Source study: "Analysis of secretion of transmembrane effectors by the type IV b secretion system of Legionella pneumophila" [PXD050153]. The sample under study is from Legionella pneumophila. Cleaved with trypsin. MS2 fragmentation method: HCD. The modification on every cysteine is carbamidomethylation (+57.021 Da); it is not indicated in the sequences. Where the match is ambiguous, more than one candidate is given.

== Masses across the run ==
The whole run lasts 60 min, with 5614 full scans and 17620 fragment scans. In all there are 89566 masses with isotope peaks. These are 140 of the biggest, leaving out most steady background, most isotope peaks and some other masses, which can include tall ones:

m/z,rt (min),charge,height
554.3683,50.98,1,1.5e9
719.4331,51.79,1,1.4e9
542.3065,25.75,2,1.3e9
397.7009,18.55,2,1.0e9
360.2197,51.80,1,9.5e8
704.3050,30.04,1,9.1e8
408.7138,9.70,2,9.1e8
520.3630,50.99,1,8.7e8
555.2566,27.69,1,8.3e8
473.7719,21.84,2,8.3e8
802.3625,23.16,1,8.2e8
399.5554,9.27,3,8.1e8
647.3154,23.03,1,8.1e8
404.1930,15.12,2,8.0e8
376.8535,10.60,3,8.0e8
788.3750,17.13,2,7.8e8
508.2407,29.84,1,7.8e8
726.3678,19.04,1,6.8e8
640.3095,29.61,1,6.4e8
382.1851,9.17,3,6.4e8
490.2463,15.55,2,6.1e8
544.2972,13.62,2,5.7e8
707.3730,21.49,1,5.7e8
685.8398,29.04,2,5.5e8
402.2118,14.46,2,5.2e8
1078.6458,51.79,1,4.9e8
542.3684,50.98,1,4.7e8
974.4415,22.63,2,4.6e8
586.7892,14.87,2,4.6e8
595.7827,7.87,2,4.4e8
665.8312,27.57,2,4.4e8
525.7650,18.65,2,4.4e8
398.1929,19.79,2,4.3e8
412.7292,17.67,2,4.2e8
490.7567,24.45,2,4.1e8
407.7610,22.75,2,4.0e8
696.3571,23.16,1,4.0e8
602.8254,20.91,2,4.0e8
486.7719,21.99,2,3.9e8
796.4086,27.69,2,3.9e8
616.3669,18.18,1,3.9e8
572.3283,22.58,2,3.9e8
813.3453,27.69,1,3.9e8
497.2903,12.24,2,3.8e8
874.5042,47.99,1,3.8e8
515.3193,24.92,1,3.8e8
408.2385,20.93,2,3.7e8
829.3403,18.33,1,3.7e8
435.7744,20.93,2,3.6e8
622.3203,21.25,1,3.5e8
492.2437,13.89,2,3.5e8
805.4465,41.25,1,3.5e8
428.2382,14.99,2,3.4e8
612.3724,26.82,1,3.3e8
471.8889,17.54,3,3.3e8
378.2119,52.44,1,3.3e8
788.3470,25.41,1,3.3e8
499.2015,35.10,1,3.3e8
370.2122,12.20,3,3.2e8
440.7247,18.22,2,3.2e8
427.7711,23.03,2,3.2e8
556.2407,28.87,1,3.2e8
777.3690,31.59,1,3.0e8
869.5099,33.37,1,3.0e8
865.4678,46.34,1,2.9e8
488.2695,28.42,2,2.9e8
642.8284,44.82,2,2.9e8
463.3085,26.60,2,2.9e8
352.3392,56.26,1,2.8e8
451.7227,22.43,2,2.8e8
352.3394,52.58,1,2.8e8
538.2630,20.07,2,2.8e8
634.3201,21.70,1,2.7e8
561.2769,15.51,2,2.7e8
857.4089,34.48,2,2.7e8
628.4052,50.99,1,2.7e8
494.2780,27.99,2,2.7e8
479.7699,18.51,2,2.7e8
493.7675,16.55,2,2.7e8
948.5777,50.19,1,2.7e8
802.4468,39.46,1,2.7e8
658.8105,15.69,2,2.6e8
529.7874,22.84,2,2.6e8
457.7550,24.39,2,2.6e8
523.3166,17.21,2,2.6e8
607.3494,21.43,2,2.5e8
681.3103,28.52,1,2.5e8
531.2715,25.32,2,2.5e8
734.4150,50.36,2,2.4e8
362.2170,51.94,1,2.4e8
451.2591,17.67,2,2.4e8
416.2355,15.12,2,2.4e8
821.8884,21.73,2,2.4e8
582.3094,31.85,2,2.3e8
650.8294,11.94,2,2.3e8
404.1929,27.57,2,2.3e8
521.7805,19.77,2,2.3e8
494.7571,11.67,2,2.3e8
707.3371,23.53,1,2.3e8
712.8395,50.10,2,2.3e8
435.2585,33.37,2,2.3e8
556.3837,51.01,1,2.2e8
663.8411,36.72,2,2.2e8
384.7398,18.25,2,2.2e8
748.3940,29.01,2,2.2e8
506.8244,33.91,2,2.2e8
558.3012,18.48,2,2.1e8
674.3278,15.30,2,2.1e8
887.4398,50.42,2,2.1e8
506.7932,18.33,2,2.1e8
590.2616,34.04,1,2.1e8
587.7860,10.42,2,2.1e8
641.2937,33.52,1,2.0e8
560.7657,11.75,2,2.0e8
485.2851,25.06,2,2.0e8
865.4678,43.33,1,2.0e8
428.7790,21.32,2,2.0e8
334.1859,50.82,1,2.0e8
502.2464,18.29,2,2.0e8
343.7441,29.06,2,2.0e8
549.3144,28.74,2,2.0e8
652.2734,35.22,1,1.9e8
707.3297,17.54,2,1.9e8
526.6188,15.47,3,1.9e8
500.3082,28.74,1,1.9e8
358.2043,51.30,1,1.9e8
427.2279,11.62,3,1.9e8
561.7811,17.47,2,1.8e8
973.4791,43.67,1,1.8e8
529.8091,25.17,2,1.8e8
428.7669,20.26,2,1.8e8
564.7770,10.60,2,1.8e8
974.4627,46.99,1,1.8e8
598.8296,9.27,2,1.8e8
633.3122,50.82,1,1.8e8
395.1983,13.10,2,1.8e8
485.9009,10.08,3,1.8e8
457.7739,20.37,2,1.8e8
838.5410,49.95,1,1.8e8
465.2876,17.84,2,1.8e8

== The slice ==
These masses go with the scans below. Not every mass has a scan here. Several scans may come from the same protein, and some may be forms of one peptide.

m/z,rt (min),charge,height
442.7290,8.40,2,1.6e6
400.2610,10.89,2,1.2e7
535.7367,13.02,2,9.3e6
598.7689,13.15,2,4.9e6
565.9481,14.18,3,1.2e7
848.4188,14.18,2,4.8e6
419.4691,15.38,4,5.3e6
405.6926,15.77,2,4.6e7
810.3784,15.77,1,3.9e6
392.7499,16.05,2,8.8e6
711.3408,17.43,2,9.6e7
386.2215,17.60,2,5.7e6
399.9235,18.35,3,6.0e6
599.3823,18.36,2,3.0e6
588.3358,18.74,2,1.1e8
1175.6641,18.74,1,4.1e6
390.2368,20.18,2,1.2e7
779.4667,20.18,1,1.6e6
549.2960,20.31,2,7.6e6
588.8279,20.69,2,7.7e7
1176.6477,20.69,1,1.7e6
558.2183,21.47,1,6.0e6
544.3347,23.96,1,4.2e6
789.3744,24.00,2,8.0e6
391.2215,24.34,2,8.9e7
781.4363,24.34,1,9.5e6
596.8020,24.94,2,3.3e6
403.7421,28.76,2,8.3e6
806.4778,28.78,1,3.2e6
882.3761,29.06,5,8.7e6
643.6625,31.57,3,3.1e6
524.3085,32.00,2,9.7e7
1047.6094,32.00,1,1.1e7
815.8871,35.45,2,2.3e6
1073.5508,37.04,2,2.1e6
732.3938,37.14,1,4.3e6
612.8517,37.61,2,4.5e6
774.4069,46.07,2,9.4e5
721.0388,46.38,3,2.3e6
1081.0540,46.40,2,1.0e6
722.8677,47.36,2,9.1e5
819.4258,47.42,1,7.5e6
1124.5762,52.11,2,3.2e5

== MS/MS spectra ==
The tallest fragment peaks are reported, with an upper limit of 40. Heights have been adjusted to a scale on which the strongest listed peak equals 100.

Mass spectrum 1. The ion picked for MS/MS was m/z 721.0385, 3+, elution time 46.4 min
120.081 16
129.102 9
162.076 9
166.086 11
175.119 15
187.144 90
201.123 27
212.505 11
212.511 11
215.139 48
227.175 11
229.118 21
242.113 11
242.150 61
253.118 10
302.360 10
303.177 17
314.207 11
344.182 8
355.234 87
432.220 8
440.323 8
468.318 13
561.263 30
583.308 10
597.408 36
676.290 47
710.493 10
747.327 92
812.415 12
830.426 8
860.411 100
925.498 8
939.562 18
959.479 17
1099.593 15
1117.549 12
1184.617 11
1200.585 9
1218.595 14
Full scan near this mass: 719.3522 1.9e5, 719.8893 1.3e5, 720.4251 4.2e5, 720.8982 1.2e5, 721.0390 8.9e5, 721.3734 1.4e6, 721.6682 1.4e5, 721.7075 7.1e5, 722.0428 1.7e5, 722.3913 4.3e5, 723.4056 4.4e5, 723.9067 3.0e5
Peaks accounted for: {"y(1) +R": 175.119, "y(2) +Q": 303.177, "y(3) +E": 432.220, "y(4) +E": 561.263, "y(5) +D": 676.290, "y(6) +A": 747.327, "y(7) +I": 860.411, "y(8) +V": 959.479, "y(10) +GT": 1117.549, "y(11) +T": 1218.595, "b(2) +TL": 215.139, "b(3) +E": 344.182, "b(8)": 830.426, "y(11)-H2O": 1200.585, "b(6)-H2O": 583.308, "b(8)-H2O": 812.415, "b(9)-H2O": 925.498, "b(12)-H2O": 1184.617, "a(2)": 187.144, "int(TV)": 201.123, "int(TVI)": 314.207}
Rank 1: TLEGTVQTLTGTVIADEEQR
Chance of being right: 99%
Lower-ranked matches: none in contention

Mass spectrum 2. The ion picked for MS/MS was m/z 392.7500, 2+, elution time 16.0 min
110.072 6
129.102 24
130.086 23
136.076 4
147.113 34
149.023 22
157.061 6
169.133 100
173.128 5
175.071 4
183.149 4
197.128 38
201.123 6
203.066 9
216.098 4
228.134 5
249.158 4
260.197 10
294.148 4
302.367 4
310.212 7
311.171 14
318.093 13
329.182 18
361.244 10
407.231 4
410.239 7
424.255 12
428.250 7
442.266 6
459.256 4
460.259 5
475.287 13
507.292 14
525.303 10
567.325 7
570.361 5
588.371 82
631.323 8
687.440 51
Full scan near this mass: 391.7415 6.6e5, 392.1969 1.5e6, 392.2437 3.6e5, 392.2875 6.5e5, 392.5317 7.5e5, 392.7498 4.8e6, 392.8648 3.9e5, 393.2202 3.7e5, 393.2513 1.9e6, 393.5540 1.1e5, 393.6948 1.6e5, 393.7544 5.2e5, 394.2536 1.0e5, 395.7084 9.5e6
Peaks accounted for: {"y(1) +K": 147.113, "y(2) +I": 260.197, "y(3) +T": 361.244, "y(4) +N": 475.287, "y(5) +I": 588.371, "y(6) +V": 687.440, "b(2) +PV": 197.128, "b(3) +I": 310.212, "b(4) +N": 424.255, "b(5) +T": 525.303, "y(1)-H2O": 129.102, "y(1)-NH3": 130.086, "y(5)-H2O": 570.361, "b(4)-NH3": 407.231, "b(5)-H2O": 507.292, "a(2)": 169.133, "int(NT)": 216.098, "int(IN)": 228.134, "int(INT-H2O)": 311.171, "int(INT)": 329.182, "int(VINT)": 428.250, "int(INTI)": 442.266}
Rank 1: PVINTIK
Chance of being right: 99%
Lower-ranked matches: none in contention

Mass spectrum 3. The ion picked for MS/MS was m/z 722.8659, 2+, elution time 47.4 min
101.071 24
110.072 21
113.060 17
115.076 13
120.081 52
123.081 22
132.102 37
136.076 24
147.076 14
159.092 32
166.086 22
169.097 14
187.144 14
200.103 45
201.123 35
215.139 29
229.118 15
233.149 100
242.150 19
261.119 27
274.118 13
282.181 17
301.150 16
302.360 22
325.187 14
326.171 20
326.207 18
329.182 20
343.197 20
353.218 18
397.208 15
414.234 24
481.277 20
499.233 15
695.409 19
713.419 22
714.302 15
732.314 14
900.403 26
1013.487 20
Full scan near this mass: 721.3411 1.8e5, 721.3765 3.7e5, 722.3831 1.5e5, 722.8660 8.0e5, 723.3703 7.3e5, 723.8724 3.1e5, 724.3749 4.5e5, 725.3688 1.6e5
Peaks accounted for: {"y(1) +L": 132.102, "y(2) +T": 233.149, "y(7)": 713.419, "b(3) +AGL": 242.150, "b(4) +S": 329.182, "b(7) +WGC": 732.314, "b(9) +PA": 900.403, "b(10) +I": 1013.487, "y(2)-H2O": 215.139, "y(3)-H2O": 343.197, "y(4)-H2O": 414.234, "y(7)-H2O": 695.409, "b(7)-H2O": 714.302, "a(2)": 101.071, "int(PA)": 169.097, "int(AQ)": 200.103, "int(LS)": 201.123, "int(SW)": 274.118, "int(PAI)": 282.181, "int(AQT)": 301.150, "int(PAIA)": 353.218, "int(PAIAQ)": 481.277, "imm. W": 159.092}
Rank 1: AGLSWGCPAIAQTL
Chance of being right: 99%
Lower-ranked matches: none in contention

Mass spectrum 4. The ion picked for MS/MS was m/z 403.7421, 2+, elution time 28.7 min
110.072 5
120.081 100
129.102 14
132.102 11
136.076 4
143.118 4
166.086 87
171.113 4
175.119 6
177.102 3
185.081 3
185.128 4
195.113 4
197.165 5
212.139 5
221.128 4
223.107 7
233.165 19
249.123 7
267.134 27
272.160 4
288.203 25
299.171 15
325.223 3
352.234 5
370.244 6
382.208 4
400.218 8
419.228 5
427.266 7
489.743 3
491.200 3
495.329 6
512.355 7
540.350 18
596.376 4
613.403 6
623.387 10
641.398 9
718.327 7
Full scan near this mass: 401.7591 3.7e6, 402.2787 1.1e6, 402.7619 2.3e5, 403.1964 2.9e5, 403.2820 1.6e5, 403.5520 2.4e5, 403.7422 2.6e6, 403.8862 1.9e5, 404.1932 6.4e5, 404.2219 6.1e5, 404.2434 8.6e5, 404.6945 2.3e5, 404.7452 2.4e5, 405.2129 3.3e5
Peaks accounted for: {"y(1) +F": 166.086, "y(2) +T": 267.134, "b(3) +KIQ": 370.244, "b(4) +G": 427.266, "b(5) +L": 540.350, "b(6) +T": 641.398, "y(2)-H2O": 249.123, "y(4)-H2O": 419.228, "b(3)-H2O": 352.234, "b(6)-H2O": 623.387, "a(5)": 512.355, "a(6)": 613.403, "int(GL-CO)": 143.118, "int(GL)": 171.113, "int(GLT)": 272.160, "int(IQG)": 299.171, "int(QGLT)": 400.218, "imm. F": 120.081}
Rank 1: KIQGLTF
Chance of being right: 95%
Lower-ranked matches: none in contention

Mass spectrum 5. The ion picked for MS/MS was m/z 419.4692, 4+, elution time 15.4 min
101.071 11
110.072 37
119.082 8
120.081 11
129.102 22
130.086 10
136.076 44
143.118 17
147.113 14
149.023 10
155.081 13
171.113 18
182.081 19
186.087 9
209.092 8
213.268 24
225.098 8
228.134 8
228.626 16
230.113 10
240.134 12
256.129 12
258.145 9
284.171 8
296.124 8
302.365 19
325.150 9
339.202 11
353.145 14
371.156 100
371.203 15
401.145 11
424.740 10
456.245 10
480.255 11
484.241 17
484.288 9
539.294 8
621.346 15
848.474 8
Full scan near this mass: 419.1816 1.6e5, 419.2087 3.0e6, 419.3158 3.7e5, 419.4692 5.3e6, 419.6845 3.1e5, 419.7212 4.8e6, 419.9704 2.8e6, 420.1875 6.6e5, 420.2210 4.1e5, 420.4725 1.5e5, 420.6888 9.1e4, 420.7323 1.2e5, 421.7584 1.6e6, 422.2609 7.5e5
Peaks accounted for: {"y(1) +K": 147.113, "y(2) +H": 284.171, "y(3) +S": 371.203, "y(4) +L": 484.288, "y(5) +H": 621.346, "y(7) +VQ": 848.474, "y(7)(2+)": 424.740, "y(9)(2+) +TQ": 539.294, "b(2) +PG": 155.081, "b(3) +T": 256.129, "b(4) +D": 371.156, "b(5) +I": 484.241, "y(1)-H2O": 129.102, "y(1)-NH3": 130.086, "y(8)-NH3(2+)": 480.255, "b(4)-H2O": 353.145, "a(3)": 228.134, "a(5)": 456.245, "int(SH)": 225.098, "int(TQ)": 230.113, "imm. Q": 101.071, "imm. H": 110.072}
Rank 1: PGTDINTQVQHLSHK
Chance of being right: 99%
Lower-ranked matches: none in contention

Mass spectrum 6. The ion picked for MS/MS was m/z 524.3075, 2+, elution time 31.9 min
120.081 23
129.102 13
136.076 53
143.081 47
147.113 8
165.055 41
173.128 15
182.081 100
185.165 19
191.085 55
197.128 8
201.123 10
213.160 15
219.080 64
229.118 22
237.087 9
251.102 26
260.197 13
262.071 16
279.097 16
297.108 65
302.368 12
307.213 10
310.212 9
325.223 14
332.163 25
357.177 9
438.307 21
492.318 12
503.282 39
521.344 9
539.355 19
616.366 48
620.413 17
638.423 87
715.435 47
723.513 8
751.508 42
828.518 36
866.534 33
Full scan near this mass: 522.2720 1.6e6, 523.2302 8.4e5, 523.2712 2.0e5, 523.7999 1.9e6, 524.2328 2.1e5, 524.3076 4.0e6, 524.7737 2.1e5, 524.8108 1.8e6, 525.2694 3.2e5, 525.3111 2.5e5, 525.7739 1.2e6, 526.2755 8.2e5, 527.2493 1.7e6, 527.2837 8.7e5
Peaks accounted for: {"y(1) +Y": 182.081, "y(2) +D": 297.108, "b(3) +KPV": 325.223, "b(4) +L": 438.307, "b(5) +T": 539.355, "b(6) +V": 638.423, "b(7) +I": 751.508, "b(8) +D": 866.534, "y(2)-H2O": 279.097, "b(3)-H2O": 307.213, "b(5)-H2O": 521.344, "b(6)-H2O": 620.413, "a(7)": 723.513, "int(TV-CO)": 173.128, "int(VL-CO)": 185.165, "int(PV)": 197.128, "int(TV)": 201.123, "int(VL)": 213.160, "int(ID)": 229.118, "int(PVL)": 310.212, "imm. Y": 136.076}
Rank 1: KPVLTVIDY
Chance of being right: 99%
Lower-ranked matches: none in contention

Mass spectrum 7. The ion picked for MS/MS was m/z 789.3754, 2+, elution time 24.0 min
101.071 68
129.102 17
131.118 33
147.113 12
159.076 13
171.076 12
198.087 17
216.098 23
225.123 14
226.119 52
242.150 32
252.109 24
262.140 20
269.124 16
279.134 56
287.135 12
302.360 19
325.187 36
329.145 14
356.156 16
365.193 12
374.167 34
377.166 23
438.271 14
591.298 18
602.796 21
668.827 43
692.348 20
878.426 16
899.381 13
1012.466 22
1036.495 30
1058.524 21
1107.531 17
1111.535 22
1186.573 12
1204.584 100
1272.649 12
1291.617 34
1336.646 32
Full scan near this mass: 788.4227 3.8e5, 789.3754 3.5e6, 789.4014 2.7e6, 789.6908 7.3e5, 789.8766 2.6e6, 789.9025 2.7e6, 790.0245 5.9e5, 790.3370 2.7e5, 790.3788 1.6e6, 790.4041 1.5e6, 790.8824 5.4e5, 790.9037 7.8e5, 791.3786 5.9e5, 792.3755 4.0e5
Peaks accounted for: {"y(1) +K": 147.113, "y(2) +D": 262.140, "y(3) +D": 377.166, "y(5) +TI": 591.298, "y(6) +T": 692.348, "y(7) +W": 878.426, "y(9) +GT": 1036.495, "y(10) +A": 1107.531, "y(11) +P": 1204.584, "y(11)(2+)": 602.796, "y(12) +S": 1291.617, "b(2) +AS": 159.076, "b(3) +Q": 287.135, "b(4) +S": 374.167, "y(1)-H2O": 129.102, "y(11)-H2O": 1186.573, "b(3)-H2O": 269.124, "b(4)-H2O": 356.156, "int(SQ-H2O)": 198.087, "int(SQ)": 216.098, "int(PAG)": 226.119, "imm. Q": 101.071}
Rank 1: ASQSPAGTWTTIDDK
Chance of being right: 99%
Lower-ranked matches: none in contention

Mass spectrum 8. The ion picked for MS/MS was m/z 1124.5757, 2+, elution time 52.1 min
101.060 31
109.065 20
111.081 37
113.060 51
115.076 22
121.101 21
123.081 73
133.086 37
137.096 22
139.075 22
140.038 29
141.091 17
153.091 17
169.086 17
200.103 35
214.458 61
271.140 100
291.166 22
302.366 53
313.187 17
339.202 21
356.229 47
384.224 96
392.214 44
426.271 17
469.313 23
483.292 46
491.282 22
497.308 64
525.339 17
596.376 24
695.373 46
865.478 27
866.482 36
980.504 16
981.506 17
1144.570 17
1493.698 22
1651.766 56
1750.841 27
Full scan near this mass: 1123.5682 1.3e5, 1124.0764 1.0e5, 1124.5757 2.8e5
Peaks accounted for: none
Rank 1: not identified
A peptide near this m/z would explain some peaks: GAAAILVGTSDFYDGIGFVTGSK [z=2] - b(3) 200.103, b(4) 271.140, y(3) 291.166, b(5) 384.224, y(4) 392.214, y(5) 491.282, b(6) 497.308, b(7) 596.376, y(7) 695.373, y(9) 865.478, y(10) 980.504

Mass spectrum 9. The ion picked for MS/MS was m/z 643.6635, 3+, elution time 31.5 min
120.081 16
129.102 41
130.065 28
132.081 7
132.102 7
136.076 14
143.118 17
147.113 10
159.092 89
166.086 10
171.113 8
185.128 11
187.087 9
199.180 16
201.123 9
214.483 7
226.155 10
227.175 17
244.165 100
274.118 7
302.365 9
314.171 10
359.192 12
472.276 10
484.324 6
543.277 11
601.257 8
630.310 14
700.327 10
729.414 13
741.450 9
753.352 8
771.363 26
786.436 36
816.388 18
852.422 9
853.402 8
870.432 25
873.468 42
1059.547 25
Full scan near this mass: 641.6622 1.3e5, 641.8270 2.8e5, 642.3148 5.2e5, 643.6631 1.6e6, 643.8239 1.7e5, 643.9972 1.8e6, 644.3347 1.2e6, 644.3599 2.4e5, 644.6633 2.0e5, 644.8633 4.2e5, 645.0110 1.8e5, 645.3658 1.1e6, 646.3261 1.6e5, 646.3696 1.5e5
Peaks accounted for: {"y(1) +K": 147.113, "y(2) +P": 244.165, "y(3) +D": 359.192, "y(4) +L": 472.276, "y(7) +GSI": 729.414, "y(8) +G": 786.436, "y(9) +S": 873.468, "y(10) +W": 1059.547, "b(2) +GL": 171.113, "b(5) +KDE": 543.277, "b(8) +GNG": 771.363, "b(9) +V": 870.432, "y(1)-H2O": 129.102, "y(2)-H2O": 226.155, "b(8)-H2O": 753.352, "b(9)-H2O": 852.422, "b(9)-NH3": 853.402, "a(2)": 143.118, "int(IL-CO)": 199.180, "int(SI)": 201.123, "int(IL)": 227.175, "int(WS)": 274.118, "imm. W": 159.092}
Rank 1: GLKDEGNGVWSGGSILDPK
Chance of being right: 99%
Lower-ranked matches: none in contention

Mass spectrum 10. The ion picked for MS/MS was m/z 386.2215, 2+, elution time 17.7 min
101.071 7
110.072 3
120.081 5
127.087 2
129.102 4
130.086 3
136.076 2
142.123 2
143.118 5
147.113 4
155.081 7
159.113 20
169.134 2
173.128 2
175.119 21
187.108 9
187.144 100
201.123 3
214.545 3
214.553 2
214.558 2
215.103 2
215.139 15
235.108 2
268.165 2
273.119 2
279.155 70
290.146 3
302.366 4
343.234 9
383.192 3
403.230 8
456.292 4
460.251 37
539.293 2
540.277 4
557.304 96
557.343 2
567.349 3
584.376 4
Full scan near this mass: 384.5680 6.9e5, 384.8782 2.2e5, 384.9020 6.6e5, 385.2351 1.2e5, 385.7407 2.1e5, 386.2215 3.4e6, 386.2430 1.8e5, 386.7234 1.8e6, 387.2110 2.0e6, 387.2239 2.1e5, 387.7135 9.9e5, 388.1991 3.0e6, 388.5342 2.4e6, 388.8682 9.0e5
Peaks accounted for: {"y(1) +R": 175.119, "y(2) +D": 290.146, "y(3) +I": 403.230, "y(4) +G": 460.251, "y(5) +P": 557.304, "y(5)(2+)": 279.155, "b(2) +TL": 215.139, "y(2)-NH3": 273.119, "y(5)-H2O": 539.293, "y(5)-NH3": 540.277, "a(2)": 187.144, "int(PG-CO)": 127.087, "int(PG)": 155.081, "int(LPG)": 268.165, "int(PGID)": 383.192}
Rank 1: TLPGIDR
Chance of being right: 85%
Lower-ranked matches: none in contention

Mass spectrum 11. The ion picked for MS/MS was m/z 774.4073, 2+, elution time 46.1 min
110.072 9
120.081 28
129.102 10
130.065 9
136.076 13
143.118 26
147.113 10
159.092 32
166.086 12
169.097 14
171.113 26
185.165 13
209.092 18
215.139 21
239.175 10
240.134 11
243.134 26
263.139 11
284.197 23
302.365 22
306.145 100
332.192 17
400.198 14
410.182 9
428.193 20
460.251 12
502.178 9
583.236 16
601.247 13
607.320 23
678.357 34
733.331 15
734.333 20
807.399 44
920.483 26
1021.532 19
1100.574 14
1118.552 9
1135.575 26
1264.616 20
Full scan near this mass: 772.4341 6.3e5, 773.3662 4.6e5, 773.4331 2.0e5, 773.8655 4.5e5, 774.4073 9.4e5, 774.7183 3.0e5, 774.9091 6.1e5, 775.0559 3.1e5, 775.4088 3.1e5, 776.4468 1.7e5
Peaks accounted for: {"y(1) +K": 147.113, "y(3) +NA": 332.192, "y(4) +Q": 460.251, "y(5) +F": 607.320, "y(6) +A": 678.357, "y(7) +E": 807.399, "y(8) +L": 920.483, "y(9) +T": 1021.532, "y(10) +N": 1135.575, "y(11) +E": 1264.616, "b(2) +GI": 171.113, "b(3) +I": 284.197, "y(1)-H2O": 129.102, "y(10)-NH3": 1118.552, "a(2)": 143.118, "int(TL)": 215.139, "int(IE)": 243.134, "imm. F": 120.081}
Rank 1: GIIENTLEAFQNAK
Chance of being right: 99%
Lower-ranked matches: none in contention

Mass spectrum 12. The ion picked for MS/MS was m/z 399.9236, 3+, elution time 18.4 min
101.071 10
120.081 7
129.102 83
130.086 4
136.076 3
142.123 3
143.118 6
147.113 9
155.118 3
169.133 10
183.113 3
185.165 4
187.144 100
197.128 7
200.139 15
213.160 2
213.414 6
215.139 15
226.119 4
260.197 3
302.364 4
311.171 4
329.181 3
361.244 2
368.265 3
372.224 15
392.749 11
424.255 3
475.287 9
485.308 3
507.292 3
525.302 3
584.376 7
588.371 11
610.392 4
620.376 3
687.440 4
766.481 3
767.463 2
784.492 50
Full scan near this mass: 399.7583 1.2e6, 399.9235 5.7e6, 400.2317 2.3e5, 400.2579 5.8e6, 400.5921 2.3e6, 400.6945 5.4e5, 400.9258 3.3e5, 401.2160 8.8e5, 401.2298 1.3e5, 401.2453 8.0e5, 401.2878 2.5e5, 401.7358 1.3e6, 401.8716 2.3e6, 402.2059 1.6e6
Compared with scan 2, this peptide measures about 413.26 Da heavier. The peaks in common include scan 2's y(1), y(2), y(3), y(4), y(5) and y(6). Shifted by that mass: scan 2's b(2) to 610.392 (b(6) here).
Peaks accounted for: {"y(1) +K": 147.113, "y(2) +I": 260.197, "y(3) +T": 361.244, "y(4) +N": 475.287, "y(5) +I": 588.371, "y(6) +V": 687.440, "y(7) +P": 784.492, "y(7)(2+)": 392.749, "b(2) +TL": 215.139, "b(6)": 610.392, "y(1)-H2O": 129.102, "y(1)-NH3": 130.086, "y(7)-H2O": 766.481, "y(7)-NH3": 767.463, "b(2)-H2O": 197.128, "a(2)": 187.144, "int(VI-CO)": 185.165, "int(AK)": 200.139, "int(VI)": 213.160, "int(INT-H2O)": 311.171, "int(INT)": 329.181, "int(PVIN)": 424.255, "int(PVINT)": 525.302}
Rank 1: TLAKPVINTIK
Chance of being right: 99%
Lower-ranked matches: none in contention

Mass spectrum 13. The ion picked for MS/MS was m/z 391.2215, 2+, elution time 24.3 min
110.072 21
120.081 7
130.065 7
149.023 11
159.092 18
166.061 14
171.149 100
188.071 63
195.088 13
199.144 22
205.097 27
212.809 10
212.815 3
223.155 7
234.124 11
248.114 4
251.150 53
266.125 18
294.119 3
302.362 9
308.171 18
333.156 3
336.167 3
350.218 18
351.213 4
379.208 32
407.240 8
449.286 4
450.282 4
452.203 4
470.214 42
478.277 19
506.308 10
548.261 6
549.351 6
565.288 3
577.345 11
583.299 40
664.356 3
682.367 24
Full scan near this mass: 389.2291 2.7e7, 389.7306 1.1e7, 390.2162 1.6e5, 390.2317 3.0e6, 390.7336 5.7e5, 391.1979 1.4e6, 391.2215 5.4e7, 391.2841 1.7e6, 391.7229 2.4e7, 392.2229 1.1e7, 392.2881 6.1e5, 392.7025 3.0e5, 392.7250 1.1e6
Peaks accounted for: {"y(1) +W": 205.097, "y(3) +GA": 333.156, "y(4) +H": 470.214, "y(5) +I": 583.299, "y(6) +V": 682.367, "b(2) +VV": 199.144, "b(4) +IH": 449.286, "b(5) +G": 506.308, "b(6) +A": 577.345, "y(4)-H2O": 452.203, "a(2)": 171.149, "a(6)": 549.351, "int(HG)": 195.088, "int(IH-CO)": 223.155, "int(IH)": 251.150, "int(HGA)": 266.125, "int(IHG)": 308.171, "int(VIH)": 350.218, "int(IHGA)": 379.208, "int(VIHG)": 407.240, "imm. H": 110.072, "imm. W": 159.092}
Rank 1: VVIHGAW
Chance of being right: 99%
Lower-ranked matches: none in contention

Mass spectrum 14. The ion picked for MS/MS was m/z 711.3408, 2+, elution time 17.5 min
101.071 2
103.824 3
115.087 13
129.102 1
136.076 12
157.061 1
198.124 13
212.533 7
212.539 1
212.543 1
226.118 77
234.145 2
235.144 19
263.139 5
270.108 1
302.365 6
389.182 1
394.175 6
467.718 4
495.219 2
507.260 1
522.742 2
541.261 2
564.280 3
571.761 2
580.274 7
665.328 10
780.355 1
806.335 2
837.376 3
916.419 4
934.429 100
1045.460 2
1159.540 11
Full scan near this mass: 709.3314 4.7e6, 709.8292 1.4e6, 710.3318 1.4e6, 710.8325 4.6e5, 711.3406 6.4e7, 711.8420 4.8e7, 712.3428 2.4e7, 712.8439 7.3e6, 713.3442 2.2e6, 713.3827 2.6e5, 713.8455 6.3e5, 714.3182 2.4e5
Peaks accounted for: {"y(2) +SK": 234.145, "y(3) +C": 394.175, "y(4) +I": 507.260, "y(5) +G": 564.280, "y(6) +T": 665.328, "y(7) +D": 780.355, "y(8) +G": 837.376, "y(9) +P": 934.429, "y(9)(2+)": 467.718, "y(11) +PQ": 1159.540, "y(11)(2+)": 580.274, "b(2) +VY": 263.139, "y(1)-H2O": 129.102, "y(9)-H2O": 916.419, "y(10)-NH3": 1045.460, "y(10)-H2O(2+)": 522.742, "y(11)-NH3(2+)": 571.761, "a(2)": 235.144, "int(PQ-CO)": 198.124, "int(PQ)": 226.118, "int(PGD)": 270.108, "int(YPQ)": 389.182, "int(PQPGD)": 495.219, "int(PGDTGI)": 541.261, "imm. Q": 101.071, "imm. Y": 136.076}
Rank 1: VYPQPGDTGICSK
Chance of being right: 99%
Lower-ranked matches: none in contention

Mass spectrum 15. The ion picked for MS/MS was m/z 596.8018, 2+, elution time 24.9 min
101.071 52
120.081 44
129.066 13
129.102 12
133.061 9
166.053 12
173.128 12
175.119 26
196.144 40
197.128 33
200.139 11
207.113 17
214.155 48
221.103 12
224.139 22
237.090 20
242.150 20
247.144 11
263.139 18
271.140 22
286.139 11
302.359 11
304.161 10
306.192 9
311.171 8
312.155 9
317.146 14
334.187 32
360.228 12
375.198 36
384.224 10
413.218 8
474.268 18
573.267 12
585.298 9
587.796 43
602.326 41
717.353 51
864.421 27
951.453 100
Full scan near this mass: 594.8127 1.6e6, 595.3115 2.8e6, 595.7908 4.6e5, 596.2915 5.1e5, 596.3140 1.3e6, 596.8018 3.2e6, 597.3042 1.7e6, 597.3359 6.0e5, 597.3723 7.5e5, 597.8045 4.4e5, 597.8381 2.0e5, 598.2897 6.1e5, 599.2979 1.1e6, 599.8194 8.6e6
Peaks accounted for: {"y(1) +R": 175.119, "y(2) +E": 304.161, "y(3) +A": 375.198, "y(4) +V": 474.268, "y(5) +Q": 602.326, "y(6) +D": 717.353, "y(7) +F": 864.421, "y(8) +S": 951.453, "b(2) +QL": 242.150, "y(5)-NH3": 585.298, "b(2)-H2O": 224.139, "b(3)-H2O": 311.171, "b(3)-NH3": 312.155, "b(5)-H2O": 573.267, "a(1)": 101.071, "a(2)": 214.155, "precursor-H2O(2+)": 587.796, "imm. F": 120.081}
Rank 1: QLSFDQVAER
Chance of being right: 99%
Lower-ranked matches: none in contention

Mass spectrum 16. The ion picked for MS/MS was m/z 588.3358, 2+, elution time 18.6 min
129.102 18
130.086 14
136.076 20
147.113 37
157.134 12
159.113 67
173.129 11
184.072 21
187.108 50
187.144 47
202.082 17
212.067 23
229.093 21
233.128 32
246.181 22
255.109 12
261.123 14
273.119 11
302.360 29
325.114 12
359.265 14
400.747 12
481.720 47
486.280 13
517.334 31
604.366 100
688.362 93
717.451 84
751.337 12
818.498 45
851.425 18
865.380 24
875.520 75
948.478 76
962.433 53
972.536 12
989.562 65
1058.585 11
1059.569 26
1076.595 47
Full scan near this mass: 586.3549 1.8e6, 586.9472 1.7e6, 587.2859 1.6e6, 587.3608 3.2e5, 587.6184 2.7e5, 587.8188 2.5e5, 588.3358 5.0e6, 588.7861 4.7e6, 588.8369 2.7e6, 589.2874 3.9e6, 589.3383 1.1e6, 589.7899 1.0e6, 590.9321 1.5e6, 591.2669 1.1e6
Peaks accounted for: {"y(1) +K": 147.113, "y(2) +V": 246.181, "y(3) +I": 359.265, "y(5) +GT": 517.334, "y(6) +S": 604.366, "y(7) +L": 717.451, "y(8) +T": 818.498, "y(9) +G": 875.520, "y(10) +N": 989.562, "y(11) +S": 1076.595, "b(2) +VS": 187.108, "y(1)-H2O": 129.102, "y(1)-NH3": 130.086, "y(8)-H2O(2+)": 400.747, "y(10)-NH3": 972.536, "y(10)-H2O(2+)": 486.280, "y(11)-H2O": 1058.585, "y(11)-NH3": 1059.569, "a(2)": 159.113, "int(SN-H2O)": 184.072, "int(SN)": 202.082, "int(NGT-H2O)": 255.109, "int(NGT)": 273.119}
Rank 1: VSNGTLSGTIVK
Chance of being right: 99%
Lower-ranked matches: none in contention

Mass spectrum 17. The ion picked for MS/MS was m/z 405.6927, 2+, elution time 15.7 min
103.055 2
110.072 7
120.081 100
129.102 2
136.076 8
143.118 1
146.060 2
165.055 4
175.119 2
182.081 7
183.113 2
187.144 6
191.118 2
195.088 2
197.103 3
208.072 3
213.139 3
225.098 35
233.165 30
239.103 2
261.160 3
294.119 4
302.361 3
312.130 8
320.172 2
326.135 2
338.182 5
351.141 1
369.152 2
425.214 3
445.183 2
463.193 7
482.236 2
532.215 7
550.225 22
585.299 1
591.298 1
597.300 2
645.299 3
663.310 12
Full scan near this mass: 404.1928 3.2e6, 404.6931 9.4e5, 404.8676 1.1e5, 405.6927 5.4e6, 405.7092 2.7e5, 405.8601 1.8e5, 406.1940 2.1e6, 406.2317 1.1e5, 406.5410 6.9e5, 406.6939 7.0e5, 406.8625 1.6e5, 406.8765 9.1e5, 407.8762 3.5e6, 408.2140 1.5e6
Peaks accounted for: {"y(1) +Y": 182.081, "y(2) +G": 239.103, "y(3) +S": 326.135, "y(4) +H": 463.193, "y(5) +S": 550.225, "y(6) +L": 663.310, "b(2) +FL": 261.160, "y(4)-H2O": 445.183, "y(5)-H2O": 532.215, "y(6)-H2O": 645.299, "a(2)": 233.165, "int(SH-CO)": 197.103, "int(SH)": 225.098, "int(SHS-H2O)": 294.119, "int(SHS)": 312.130, "int(LSH-H2O)": 320.172, "int(LSH)": 338.182, "int(SHSG)": 369.152, "int(LSHS)": 425.214, "imm. H": 110.072, "imm. F": 120.081, "imm. Y": 136.076}
Rank 1: FLSHSGY
Chance of being right: 99%
Lower-ranked matches: none in contention

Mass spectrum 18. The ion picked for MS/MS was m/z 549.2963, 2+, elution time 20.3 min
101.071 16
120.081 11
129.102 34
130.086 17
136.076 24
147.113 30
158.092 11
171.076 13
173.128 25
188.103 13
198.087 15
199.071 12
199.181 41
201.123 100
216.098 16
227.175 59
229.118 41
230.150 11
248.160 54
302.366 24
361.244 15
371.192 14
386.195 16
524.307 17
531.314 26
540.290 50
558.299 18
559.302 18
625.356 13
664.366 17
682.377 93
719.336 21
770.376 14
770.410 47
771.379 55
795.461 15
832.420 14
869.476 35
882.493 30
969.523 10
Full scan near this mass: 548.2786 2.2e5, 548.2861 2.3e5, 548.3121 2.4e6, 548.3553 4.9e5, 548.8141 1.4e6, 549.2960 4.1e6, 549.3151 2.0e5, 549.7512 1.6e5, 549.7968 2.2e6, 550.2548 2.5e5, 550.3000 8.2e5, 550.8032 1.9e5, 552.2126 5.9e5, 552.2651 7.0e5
Peaks accounted for: {"y(1) +K": 147.113, "y(2) +T": 248.160, "y(3) +I": 361.244, "y(4) +Y": 524.307, "y(5) +T": 625.356, "y(6) +G": 682.377, "y(7) +L": 795.461, "y(8) +S": 882.493, "y(9) +S": 969.523, "b(2) +QS": 216.098, "y(1)-H2O": 129.102, "y(1)-NH3": 130.086, "y(2)-H2O": 230.150, "y(6)-H2O": 664.366, "b(2)-H2O": 198.087, "b(2)-NH3": 199.071, "b(7)-H2O": 719.336, "b(8)-H2O": 832.420, "a(1)": 101.071, "a(2)": 188.103, "precursor-H2O(2+)": 540.290, "int(SL-CO)": 173.128, "int(SL)": 201.123, "imm. Y": 136.076}
Rank 1: QSSLGTYITK
Chance of being right: 99%
Lower-ranked matches: none in contention

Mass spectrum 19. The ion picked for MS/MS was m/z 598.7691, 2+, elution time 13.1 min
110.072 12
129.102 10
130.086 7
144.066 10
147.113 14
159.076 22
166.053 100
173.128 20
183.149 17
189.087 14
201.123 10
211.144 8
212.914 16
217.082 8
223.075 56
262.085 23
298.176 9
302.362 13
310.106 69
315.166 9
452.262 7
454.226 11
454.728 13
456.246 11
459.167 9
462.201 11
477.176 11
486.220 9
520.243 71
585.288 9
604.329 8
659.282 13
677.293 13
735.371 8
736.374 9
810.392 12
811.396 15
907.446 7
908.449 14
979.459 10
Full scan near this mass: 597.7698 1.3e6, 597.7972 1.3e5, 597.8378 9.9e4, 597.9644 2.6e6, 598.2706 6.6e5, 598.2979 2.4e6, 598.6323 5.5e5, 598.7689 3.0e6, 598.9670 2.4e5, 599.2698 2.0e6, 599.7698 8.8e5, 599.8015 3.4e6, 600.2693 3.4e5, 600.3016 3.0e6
Peaks accounted for: {"y(1) +K": 147.113, "y(5)": 604.329, "y(6) +M": 735.371, "b(2) +DT": 217.082, "y(1)-H2O": 129.102, "y(1)-NH3": 130.086, "a(2)": 189.087, "y(6) isotope": 736.374}
Rank 1: DTNEMEQTVK with an M+2 precursor
Chance of being right: 70%
Lower-ranked matches: DTN[Deamidated]EMEQTVK with an M+1 precursor, 5%

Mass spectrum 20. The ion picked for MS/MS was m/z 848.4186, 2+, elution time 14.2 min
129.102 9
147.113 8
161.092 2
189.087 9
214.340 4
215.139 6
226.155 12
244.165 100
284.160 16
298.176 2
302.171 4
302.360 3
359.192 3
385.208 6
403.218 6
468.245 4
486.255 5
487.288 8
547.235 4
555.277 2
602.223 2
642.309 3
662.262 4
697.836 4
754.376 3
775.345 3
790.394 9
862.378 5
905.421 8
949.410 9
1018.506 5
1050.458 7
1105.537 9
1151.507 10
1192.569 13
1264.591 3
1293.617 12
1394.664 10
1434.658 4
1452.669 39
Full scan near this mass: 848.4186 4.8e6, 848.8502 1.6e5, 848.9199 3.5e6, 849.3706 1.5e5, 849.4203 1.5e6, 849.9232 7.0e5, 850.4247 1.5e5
Peaks accounted for: {"y(1) +K": 147.113, "y(2) +P": 244.165, "y(3) +D": 359.192, "y(4) +K": 487.288, "y(7) +STD": 790.394, "y(8) +D": 905.421, "y(9) +L": 1018.506, "y(10) +S": 1105.537, "y(11) +S": 1192.569, "y(12) +T": 1293.617, "y(13) +T": 1394.664, "y(13)(2+)": 697.836, "y(14)(2+) +I": 754.376, "b(2) +ST": 189.087, "b(3) +I": 302.171, "b(4) +T": 403.218, "b(14)": 1452.669, "y(1)-H2O": 129.102, "y(2)-H2O": 226.155, "b(3)-H2O": 284.160, "b(4)-H2O": 385.208, "b(5)-H2O": 486.255, "b(14)-H2O": 1434.658, "a(2)": 161.092, "int(TI)": 215.139}
Rank 1: STITTSSLDSTDKDPK
Chance of being right: 99%
Lower-ranked matches: none in contention

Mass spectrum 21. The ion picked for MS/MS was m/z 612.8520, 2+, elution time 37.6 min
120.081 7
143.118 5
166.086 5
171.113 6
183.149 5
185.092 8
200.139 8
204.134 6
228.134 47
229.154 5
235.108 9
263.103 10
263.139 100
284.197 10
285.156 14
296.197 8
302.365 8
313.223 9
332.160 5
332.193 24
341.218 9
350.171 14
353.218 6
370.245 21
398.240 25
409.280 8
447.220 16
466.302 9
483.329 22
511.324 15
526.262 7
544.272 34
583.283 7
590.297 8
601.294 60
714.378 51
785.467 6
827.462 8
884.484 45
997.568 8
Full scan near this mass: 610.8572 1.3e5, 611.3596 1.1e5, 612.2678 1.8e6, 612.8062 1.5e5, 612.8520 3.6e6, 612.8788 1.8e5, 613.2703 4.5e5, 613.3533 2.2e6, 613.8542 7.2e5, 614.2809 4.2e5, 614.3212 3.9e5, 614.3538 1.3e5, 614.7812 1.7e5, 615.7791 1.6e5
Peaks accounted for: none
Rank 1: unknown

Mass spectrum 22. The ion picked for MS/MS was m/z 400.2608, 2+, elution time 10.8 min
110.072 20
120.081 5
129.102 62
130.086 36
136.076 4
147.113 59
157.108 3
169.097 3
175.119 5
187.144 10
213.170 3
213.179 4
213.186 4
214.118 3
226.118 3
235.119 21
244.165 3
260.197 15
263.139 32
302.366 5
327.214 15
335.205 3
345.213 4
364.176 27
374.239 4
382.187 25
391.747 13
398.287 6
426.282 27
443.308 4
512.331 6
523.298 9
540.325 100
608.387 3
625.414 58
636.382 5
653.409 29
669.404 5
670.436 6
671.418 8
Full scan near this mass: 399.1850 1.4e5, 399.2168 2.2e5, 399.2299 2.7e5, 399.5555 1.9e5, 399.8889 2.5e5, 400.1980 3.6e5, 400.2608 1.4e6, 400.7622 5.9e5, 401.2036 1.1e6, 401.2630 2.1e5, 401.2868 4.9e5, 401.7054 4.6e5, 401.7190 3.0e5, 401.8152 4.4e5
Peaks accounted for: {"y(1) +K": 147.113, "y(2) +L": 260.197, "y(3) +N": 374.239, "b(3) +RAV": 327.214, "b(4) +V": 426.282, "b(5) +N": 540.325, "b(6) +L": 653.409, "y(1)-H2O": 129.102, "y(1)-NH3": 130.086, "b(5)-NH3": 523.298, "b(6)-NH3": 636.382, "a(4)": 398.287, "a(5)": 512.331, "a(6)": 625.414, "precursor-NH3(2+)": 391.747, "int(VN)": 214.118}
Rank 1: RAVVNLK
Chance of being right: 98%
Lower-ranked matches: none in contention

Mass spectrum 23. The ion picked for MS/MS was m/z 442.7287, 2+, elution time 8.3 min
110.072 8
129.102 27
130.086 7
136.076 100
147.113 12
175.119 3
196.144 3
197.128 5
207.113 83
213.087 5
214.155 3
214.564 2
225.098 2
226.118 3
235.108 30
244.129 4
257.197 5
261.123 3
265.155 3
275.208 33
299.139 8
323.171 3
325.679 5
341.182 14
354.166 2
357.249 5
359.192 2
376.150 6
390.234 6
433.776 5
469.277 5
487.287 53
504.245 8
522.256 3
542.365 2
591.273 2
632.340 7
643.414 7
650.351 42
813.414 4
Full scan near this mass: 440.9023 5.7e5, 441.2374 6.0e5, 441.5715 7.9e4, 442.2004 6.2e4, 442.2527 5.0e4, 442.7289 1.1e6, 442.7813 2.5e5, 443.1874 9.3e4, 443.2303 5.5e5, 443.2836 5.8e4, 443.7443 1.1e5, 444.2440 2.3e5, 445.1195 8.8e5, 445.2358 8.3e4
Peaks accounted for: {"y(1) +K": 147.113, "y(2) +K": 275.208, "y(3) +D": 390.234, "y(4) +P": 487.287, "y(5) +Y": 650.351, "y(5)(2+)": 325.679, "y(6) +Y": 813.414, "b(2) +AY": 235.108, "y(1)-H2O": 129.102, "y(1)-NH3": 130.086, "y(2)-H2O": 257.197, "y(4)-H2O": 469.277, "y(5)-H2O": 632.340, "a(2)": 207.113, "int(PD)": 213.087, "int(DK)": 244.129, "int(YP)": 261.123, "int(PDK)": 341.182, "int(YPD)": 376.150, "int(YPDK)": 504.245, "imm. Y": 136.076}
Rank 1: AYYPDKK
Chance of being right: 99%
Lower-ranked matches: none in contention

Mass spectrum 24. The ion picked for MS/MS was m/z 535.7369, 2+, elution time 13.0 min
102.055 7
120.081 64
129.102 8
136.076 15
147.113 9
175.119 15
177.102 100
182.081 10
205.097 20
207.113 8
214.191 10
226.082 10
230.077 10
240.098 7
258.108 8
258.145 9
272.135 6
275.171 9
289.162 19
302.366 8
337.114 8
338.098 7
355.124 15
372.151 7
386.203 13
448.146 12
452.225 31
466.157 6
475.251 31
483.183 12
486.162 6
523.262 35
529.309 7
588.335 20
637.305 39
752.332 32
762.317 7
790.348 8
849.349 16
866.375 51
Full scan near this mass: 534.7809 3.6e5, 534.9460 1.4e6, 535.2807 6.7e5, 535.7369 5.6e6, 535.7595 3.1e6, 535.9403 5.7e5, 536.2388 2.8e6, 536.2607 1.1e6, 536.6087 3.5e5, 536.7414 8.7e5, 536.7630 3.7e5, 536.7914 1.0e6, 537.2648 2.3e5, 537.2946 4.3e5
Peaks accounted for: {"y(1) +R": 175.119, "y(2) +N": 289.162, "y(3) +Y": 452.225, "y(4) +A": 523.262, "y(5) +N": 637.305, "y(6) +D": 752.332, "y(7) +N": 866.375, "b(2) +GF": 205.097, "y(2)-NH3": 272.135, "y(7)-NH3": 849.349, "a(2)": 177.102, "int(ND)": 230.077, "imm. F": 120.081, "imm. Y": 136.076}
Rank 1: GFNDNAYNR
Chance of being right: 99%
Lower-ranked matches: none in contention

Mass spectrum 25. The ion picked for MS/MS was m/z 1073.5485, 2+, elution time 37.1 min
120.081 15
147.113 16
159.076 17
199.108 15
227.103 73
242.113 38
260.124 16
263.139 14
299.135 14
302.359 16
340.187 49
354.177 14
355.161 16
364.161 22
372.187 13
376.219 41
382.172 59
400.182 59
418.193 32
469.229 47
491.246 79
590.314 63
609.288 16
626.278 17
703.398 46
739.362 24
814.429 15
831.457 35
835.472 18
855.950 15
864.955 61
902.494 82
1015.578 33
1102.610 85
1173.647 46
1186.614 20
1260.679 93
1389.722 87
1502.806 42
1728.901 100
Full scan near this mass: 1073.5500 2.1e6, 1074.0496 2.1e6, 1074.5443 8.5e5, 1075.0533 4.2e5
Peaks accounted for: {"y(1) +K": 147.113, "y(3) +TQ": 376.219, "y(4) +D": 491.246, "y(5) +V": 590.314, "y(6) +I": 703.398, "y(7) +Q": 831.457, "y(8) +A": 902.494, "y(9) +L": 1015.578, "y(10) +S": 1102.610, "y(11) +A": 1173.647, "y(12) +S": 1260.679, "y(13) +E": 1389.722, "y(14) +I": 1502.806, "y(16) +PE": 1728.901, "y(16)(2+)": 864.955, "b(2) +AS": 159.076, "b(3) +T": 260.124, "b(5) +GT": 418.193, "y(7)-NH3": 814.429, "y(16)-H2O(2+)": 855.950, "b(3)-H2O": 242.113, "b(4)-H2O": 299.135, "b(5)-H2O": 400.182, "b(7)-H2O": 626.278, "b(8)-H2O": 739.362, "int(TP)": 199.108, "int(PE)": 227.103, "int(PEI)": 340.187, "int(PEIE)": 469.229}
Rank 1: ASTGTPEIESASLAQIVDTQK
Chance of being right: 99%
Lower-ranked matches: none in contention

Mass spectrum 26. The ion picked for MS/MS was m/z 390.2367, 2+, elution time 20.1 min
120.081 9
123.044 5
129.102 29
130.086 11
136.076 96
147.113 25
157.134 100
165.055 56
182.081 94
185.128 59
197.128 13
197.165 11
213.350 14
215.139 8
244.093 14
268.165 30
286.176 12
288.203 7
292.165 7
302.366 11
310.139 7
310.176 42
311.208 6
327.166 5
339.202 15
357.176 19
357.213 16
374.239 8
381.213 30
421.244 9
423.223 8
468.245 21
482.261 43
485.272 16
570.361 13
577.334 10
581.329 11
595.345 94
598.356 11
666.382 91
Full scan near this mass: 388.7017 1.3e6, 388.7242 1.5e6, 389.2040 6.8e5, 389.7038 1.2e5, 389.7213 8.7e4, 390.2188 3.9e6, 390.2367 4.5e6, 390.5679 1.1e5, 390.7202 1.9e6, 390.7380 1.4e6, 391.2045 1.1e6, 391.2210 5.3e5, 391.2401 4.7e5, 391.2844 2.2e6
Peaks accounted for: {"y(1) +K": 147.113, "y(2) +Y": 310.176, "y(3) +A": 381.213, "y(4) +T": 482.261, "y(5) +L": 595.345, "y(6) +A": 666.382, "b(2) +LA": 185.128, "y(1)-H2O": 129.102, "y(1)-NH3": 130.086, "y(2)-H2O": 292.165, "y(5)-H2O": 577.334, "a(2)": 157.134, "int(LT-H2O)": 197.128, "int(LT)": 215.139, "int(ALT-H2O)": 268.165, "int(ALT)": 286.176, "int(ALTA)": 357.213, "imm. Y": 136.076}
Rank 1: LALTAYK
Chance of being right: 99%
Lower-ranked matches: none in contention

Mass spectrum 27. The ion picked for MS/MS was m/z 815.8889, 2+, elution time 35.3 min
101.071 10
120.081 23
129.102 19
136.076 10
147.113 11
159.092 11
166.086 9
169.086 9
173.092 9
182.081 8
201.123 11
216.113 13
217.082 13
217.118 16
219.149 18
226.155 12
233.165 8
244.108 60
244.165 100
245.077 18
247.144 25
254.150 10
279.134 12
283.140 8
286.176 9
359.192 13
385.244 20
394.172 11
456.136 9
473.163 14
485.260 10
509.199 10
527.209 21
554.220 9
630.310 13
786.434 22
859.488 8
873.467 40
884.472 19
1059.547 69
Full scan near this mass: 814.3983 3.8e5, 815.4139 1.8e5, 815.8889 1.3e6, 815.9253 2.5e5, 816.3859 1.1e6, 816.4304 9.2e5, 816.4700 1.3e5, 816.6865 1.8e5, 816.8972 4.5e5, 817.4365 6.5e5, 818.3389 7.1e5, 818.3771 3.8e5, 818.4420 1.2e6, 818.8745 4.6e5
Compared with scan 9, this peptide measures about 298.21 Da lighter. The peaks in common include scan 9's y(1), y(2), y(3), y(8), y(9) and y(10). Moved by the same mass: that scan's b(5) to 245.077 (b(2) here), b(8) to 473.163 (b(5) here).
Peaks accounted for: {"y(1) +K": 147.113, "y(2) +P": 244.165, "y(3) +D": 359.192, "y(8)": 786.434, "y(9) +S": 873.467, "y(10) +W": 1059.547, "b(2) +DE": 245.077, "b(5) +GNG": 473.163, "y(1)-H2O": 129.102, "y(2)-H2O": 226.155, "b(5)-NH3": 456.136, "b(6)-H2O": 554.220, "a(2)": 217.082, "int(SI)": 201.123, "imm. W": 159.092}
Rank 1: DEGNGVWSGGSILDPK
Chance of being right: 99%
Lower-ranked matches: none in contention

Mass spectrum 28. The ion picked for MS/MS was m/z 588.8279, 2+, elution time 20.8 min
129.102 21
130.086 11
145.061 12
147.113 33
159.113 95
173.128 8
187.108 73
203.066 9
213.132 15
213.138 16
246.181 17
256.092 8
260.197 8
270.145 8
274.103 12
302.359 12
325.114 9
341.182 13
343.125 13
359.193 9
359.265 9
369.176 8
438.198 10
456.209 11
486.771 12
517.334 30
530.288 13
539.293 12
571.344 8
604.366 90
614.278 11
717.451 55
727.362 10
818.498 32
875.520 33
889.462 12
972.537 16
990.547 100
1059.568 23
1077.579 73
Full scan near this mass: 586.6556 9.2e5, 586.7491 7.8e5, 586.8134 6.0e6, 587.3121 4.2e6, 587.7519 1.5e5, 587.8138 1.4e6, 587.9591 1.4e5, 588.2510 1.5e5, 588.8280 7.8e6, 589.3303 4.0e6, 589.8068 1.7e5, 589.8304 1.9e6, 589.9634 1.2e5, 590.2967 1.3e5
Compared with scan 16, the neutral mass is about 0.98 Da heavier. The peaks in common include that scan's y(1), y(2), y(3), y(5), y(6), y(7), y(8) and y(9). Shifted by that mass: that scan's y(10) to 990.547, y(11) to 1077.579.
Peaks accounted for: {"y(1) +K": 147.113, "y(2) +V": 246.181, "y(3) +I": 359.265, "y(5) +GT": 517.334, "y(6) +S": 604.366, "y(7) +L": 717.451, "y(8) +T": 818.498, "y(9) +G": 875.520, "y(10) +N[Deamidated]": 990.547, "y(11) +S": 1077.579, "y(11)(2+)": 539.293, "b(2) +VS": 187.108, "y(1)-H2O": 129.102, "y(1)-NH3": 130.086, "y(10)-H2O": 972.537, "y(10)-H2O(2+)": 486.771, "y(11)-H2O": 1059.568, "y(11)-H2O(2+)": 530.288, "a(2)": 159.113, "int(SG)": 145.061, "int(SN[Deamidated])": 203.066, "int(N[Deamidated]GT-H2O)": 256.092, "int(N[Deamidated]GT)": 274.103, "int(GTLS)": 359.193}
Rank 1: VSN[Deamidated]GTLSGTIVK
Chance of being right: 99%
Lower-ranked matches: none in contention

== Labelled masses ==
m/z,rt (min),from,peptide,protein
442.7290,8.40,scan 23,AYYPDKK,"Murein L,D-transpeptidase catalytic domain family protein (A0A2S6F053)"
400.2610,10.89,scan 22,RAVVNLK,DUF2147 domain-containing protein (A0A129G507)
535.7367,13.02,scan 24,GFNDNAYNR,"Murein L,D-transpeptidase catalytic domain family protein (A0A2S6F053)"
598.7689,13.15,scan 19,DTNEMEQTVK with an M+2 precursor (uncertain),"Inclusion membrane protein A (A0AAN5PIM6), if the peptide is right"
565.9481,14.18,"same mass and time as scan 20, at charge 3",STITTSSLDSTDKDPK,Inclusion membrane protein A (A0AAN5PIM6)
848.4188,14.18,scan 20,STITTSSLDSTDKDPK,Inclusion membrane protein A (A0AAN5PIM6)
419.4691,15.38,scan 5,PGTDINTQVQHLSHK,"Murein L,D-transpeptidase catalytic domain family protein (A0A2S6F053)"
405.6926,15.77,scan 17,FLSHSGY,"Murein L,D-transpeptidase catalytic domain family protein (A0A2S6F053)"
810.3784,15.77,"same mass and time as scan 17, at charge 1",FLSHSGY,"Murein L,D-transpeptidase catalytic domain family protein (A0A2S6F053)"
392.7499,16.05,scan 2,PVINTIK,"Murein L,D-transpeptidase catalytic domain family protein (A0A2S6F053)"
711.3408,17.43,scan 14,VYPQPGDTGICSK,DUF2147 domain-containing protein (A0A129G507)
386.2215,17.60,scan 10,TLPGIDR,-
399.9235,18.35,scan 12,TLAKPVINTIK,"Murein L,D-transpeptidase catalytic domain family protein (A0A2S6F053)"
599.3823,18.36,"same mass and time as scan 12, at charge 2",TLAKPVINTIK,"Murein L,D-transpeptidase catalytic domain family protein (A0A2S6F053)"
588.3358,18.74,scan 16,VSNGTLSGTIVK,DUF2147 domain-containing protein (A0A129G507)
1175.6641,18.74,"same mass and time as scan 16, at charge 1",VSNGTLSGTIVK,DUF2147 domain-containing protein (A0A129G507)
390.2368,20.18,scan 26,LALTAYK,"Murein L,D-transpeptidase catalytic domain family protein (A0A2S6F053)"
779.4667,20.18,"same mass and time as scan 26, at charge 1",LALTAYK,"Murein L,D-transpeptidase catalytic domain family protein (A0A2S6F053)"
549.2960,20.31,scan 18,QSSLGTYITK,"Murein L,D-transpeptidase catalytic domain family protein (A0A2S6F053)"
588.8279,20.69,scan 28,VSN[Deamidated]GTLSGTIVK,DUF2147 domain-containing protein (A0A129G507)
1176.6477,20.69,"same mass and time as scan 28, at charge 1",VSN[Deamidated]GTLSGTIVK,DUF2147 domain-containing protein (A0A129G507)
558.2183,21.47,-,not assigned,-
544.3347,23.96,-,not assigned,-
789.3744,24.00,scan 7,ASQSPAGTWTTIDDK,DUF2147 domain-containing protein (A0A129G507)
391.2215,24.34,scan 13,VVIHGAW,"Murein L,D-transpeptidase catalytic domain family protein (A0A2S6F053)"
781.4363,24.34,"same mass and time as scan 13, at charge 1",VVIHGAW,"Murein L,D-transpeptidase catalytic domain family protein (A0A2S6F053)"
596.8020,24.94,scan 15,QLSFDQVAER,Inclusion membrane protein A (A0AAN5PIM6)
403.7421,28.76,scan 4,KIQGLTF,DUF2147 domain-containing protein (A0A129G507)
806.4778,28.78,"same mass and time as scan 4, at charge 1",KIQGLTF,DUF2147 domain-containing protein (A0A129G507)
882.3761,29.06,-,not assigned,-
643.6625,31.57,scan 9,GLKDEGNGVWSGGSILDPK,DUF2147 domain-containing protein (A0A129G507)
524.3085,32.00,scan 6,KPVLTVIDY,"Murein L,D-transpeptidase catalytic domain family protein (A0A2S6F053)"
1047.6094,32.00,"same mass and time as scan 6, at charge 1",KPVLTVIDY,"Murein L,D-transpeptidase catalytic domain family protein (A0A2S6F053)"
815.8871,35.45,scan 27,DEGNGVWSGGSILDPK,DUF2147 domain-containing protein (A0A129G507)
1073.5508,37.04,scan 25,ASTGTPEIESASLAQIVDTQK,Inclusion membrane protein A (A0AAN5PIM6)
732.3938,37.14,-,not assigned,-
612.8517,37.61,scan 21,not assigned,-
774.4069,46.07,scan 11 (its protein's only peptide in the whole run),GIIENTLEAFQNAK,Glycerophosphodiester phosphodiesterase (A0A4V4P6C0) (rests on one peptide)
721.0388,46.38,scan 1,TLEGTVQTLTGTVIADEEQR,Inclusion membrane protein A (A0AAN5PIM6)
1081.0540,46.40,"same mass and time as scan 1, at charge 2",TLEGTVQTLTGTVIADEEQR,Inclusion membrane protein A (A0AAN5PIM6)
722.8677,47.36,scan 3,AGLSWGCPAIAQTL,"Murein L,D-transpeptidase catalytic domain family protein (A0A2S6F053)"
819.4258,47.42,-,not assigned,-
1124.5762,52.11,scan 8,not assigned,-

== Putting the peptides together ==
- Scans 1, 15, 20 and 25: 4 peptides of Inclusion membrane protein A (JBJ86_05480, A0AAN5PIM6). These scans cover residues 18-54, 287-306 and 321-330 of its 425 residues. Scan 19 may belong here too.
- Scans 2, 3, 5, 6, 12, 13, 17, 18, 23, 24 and 26: 11 peptides of Murein L,D-transpeptidase catalytic domain family protein (C3928_08540, A0A2S6F053). These scans cover residues 27-41, 52-58, 68-76, 123-132, 151-159, 161-167, 180-202 and 209-222 of its 225 residues.
- Scans 4, 7, 9, 14, 16, 22, 27 and 28: 7 peptides of DUF2147 domain-containing protein (JBJ86_09420, A0A129G507). These scans cover residues 23-37, 42-73, 82-88 and 91-109 of its 144 residues.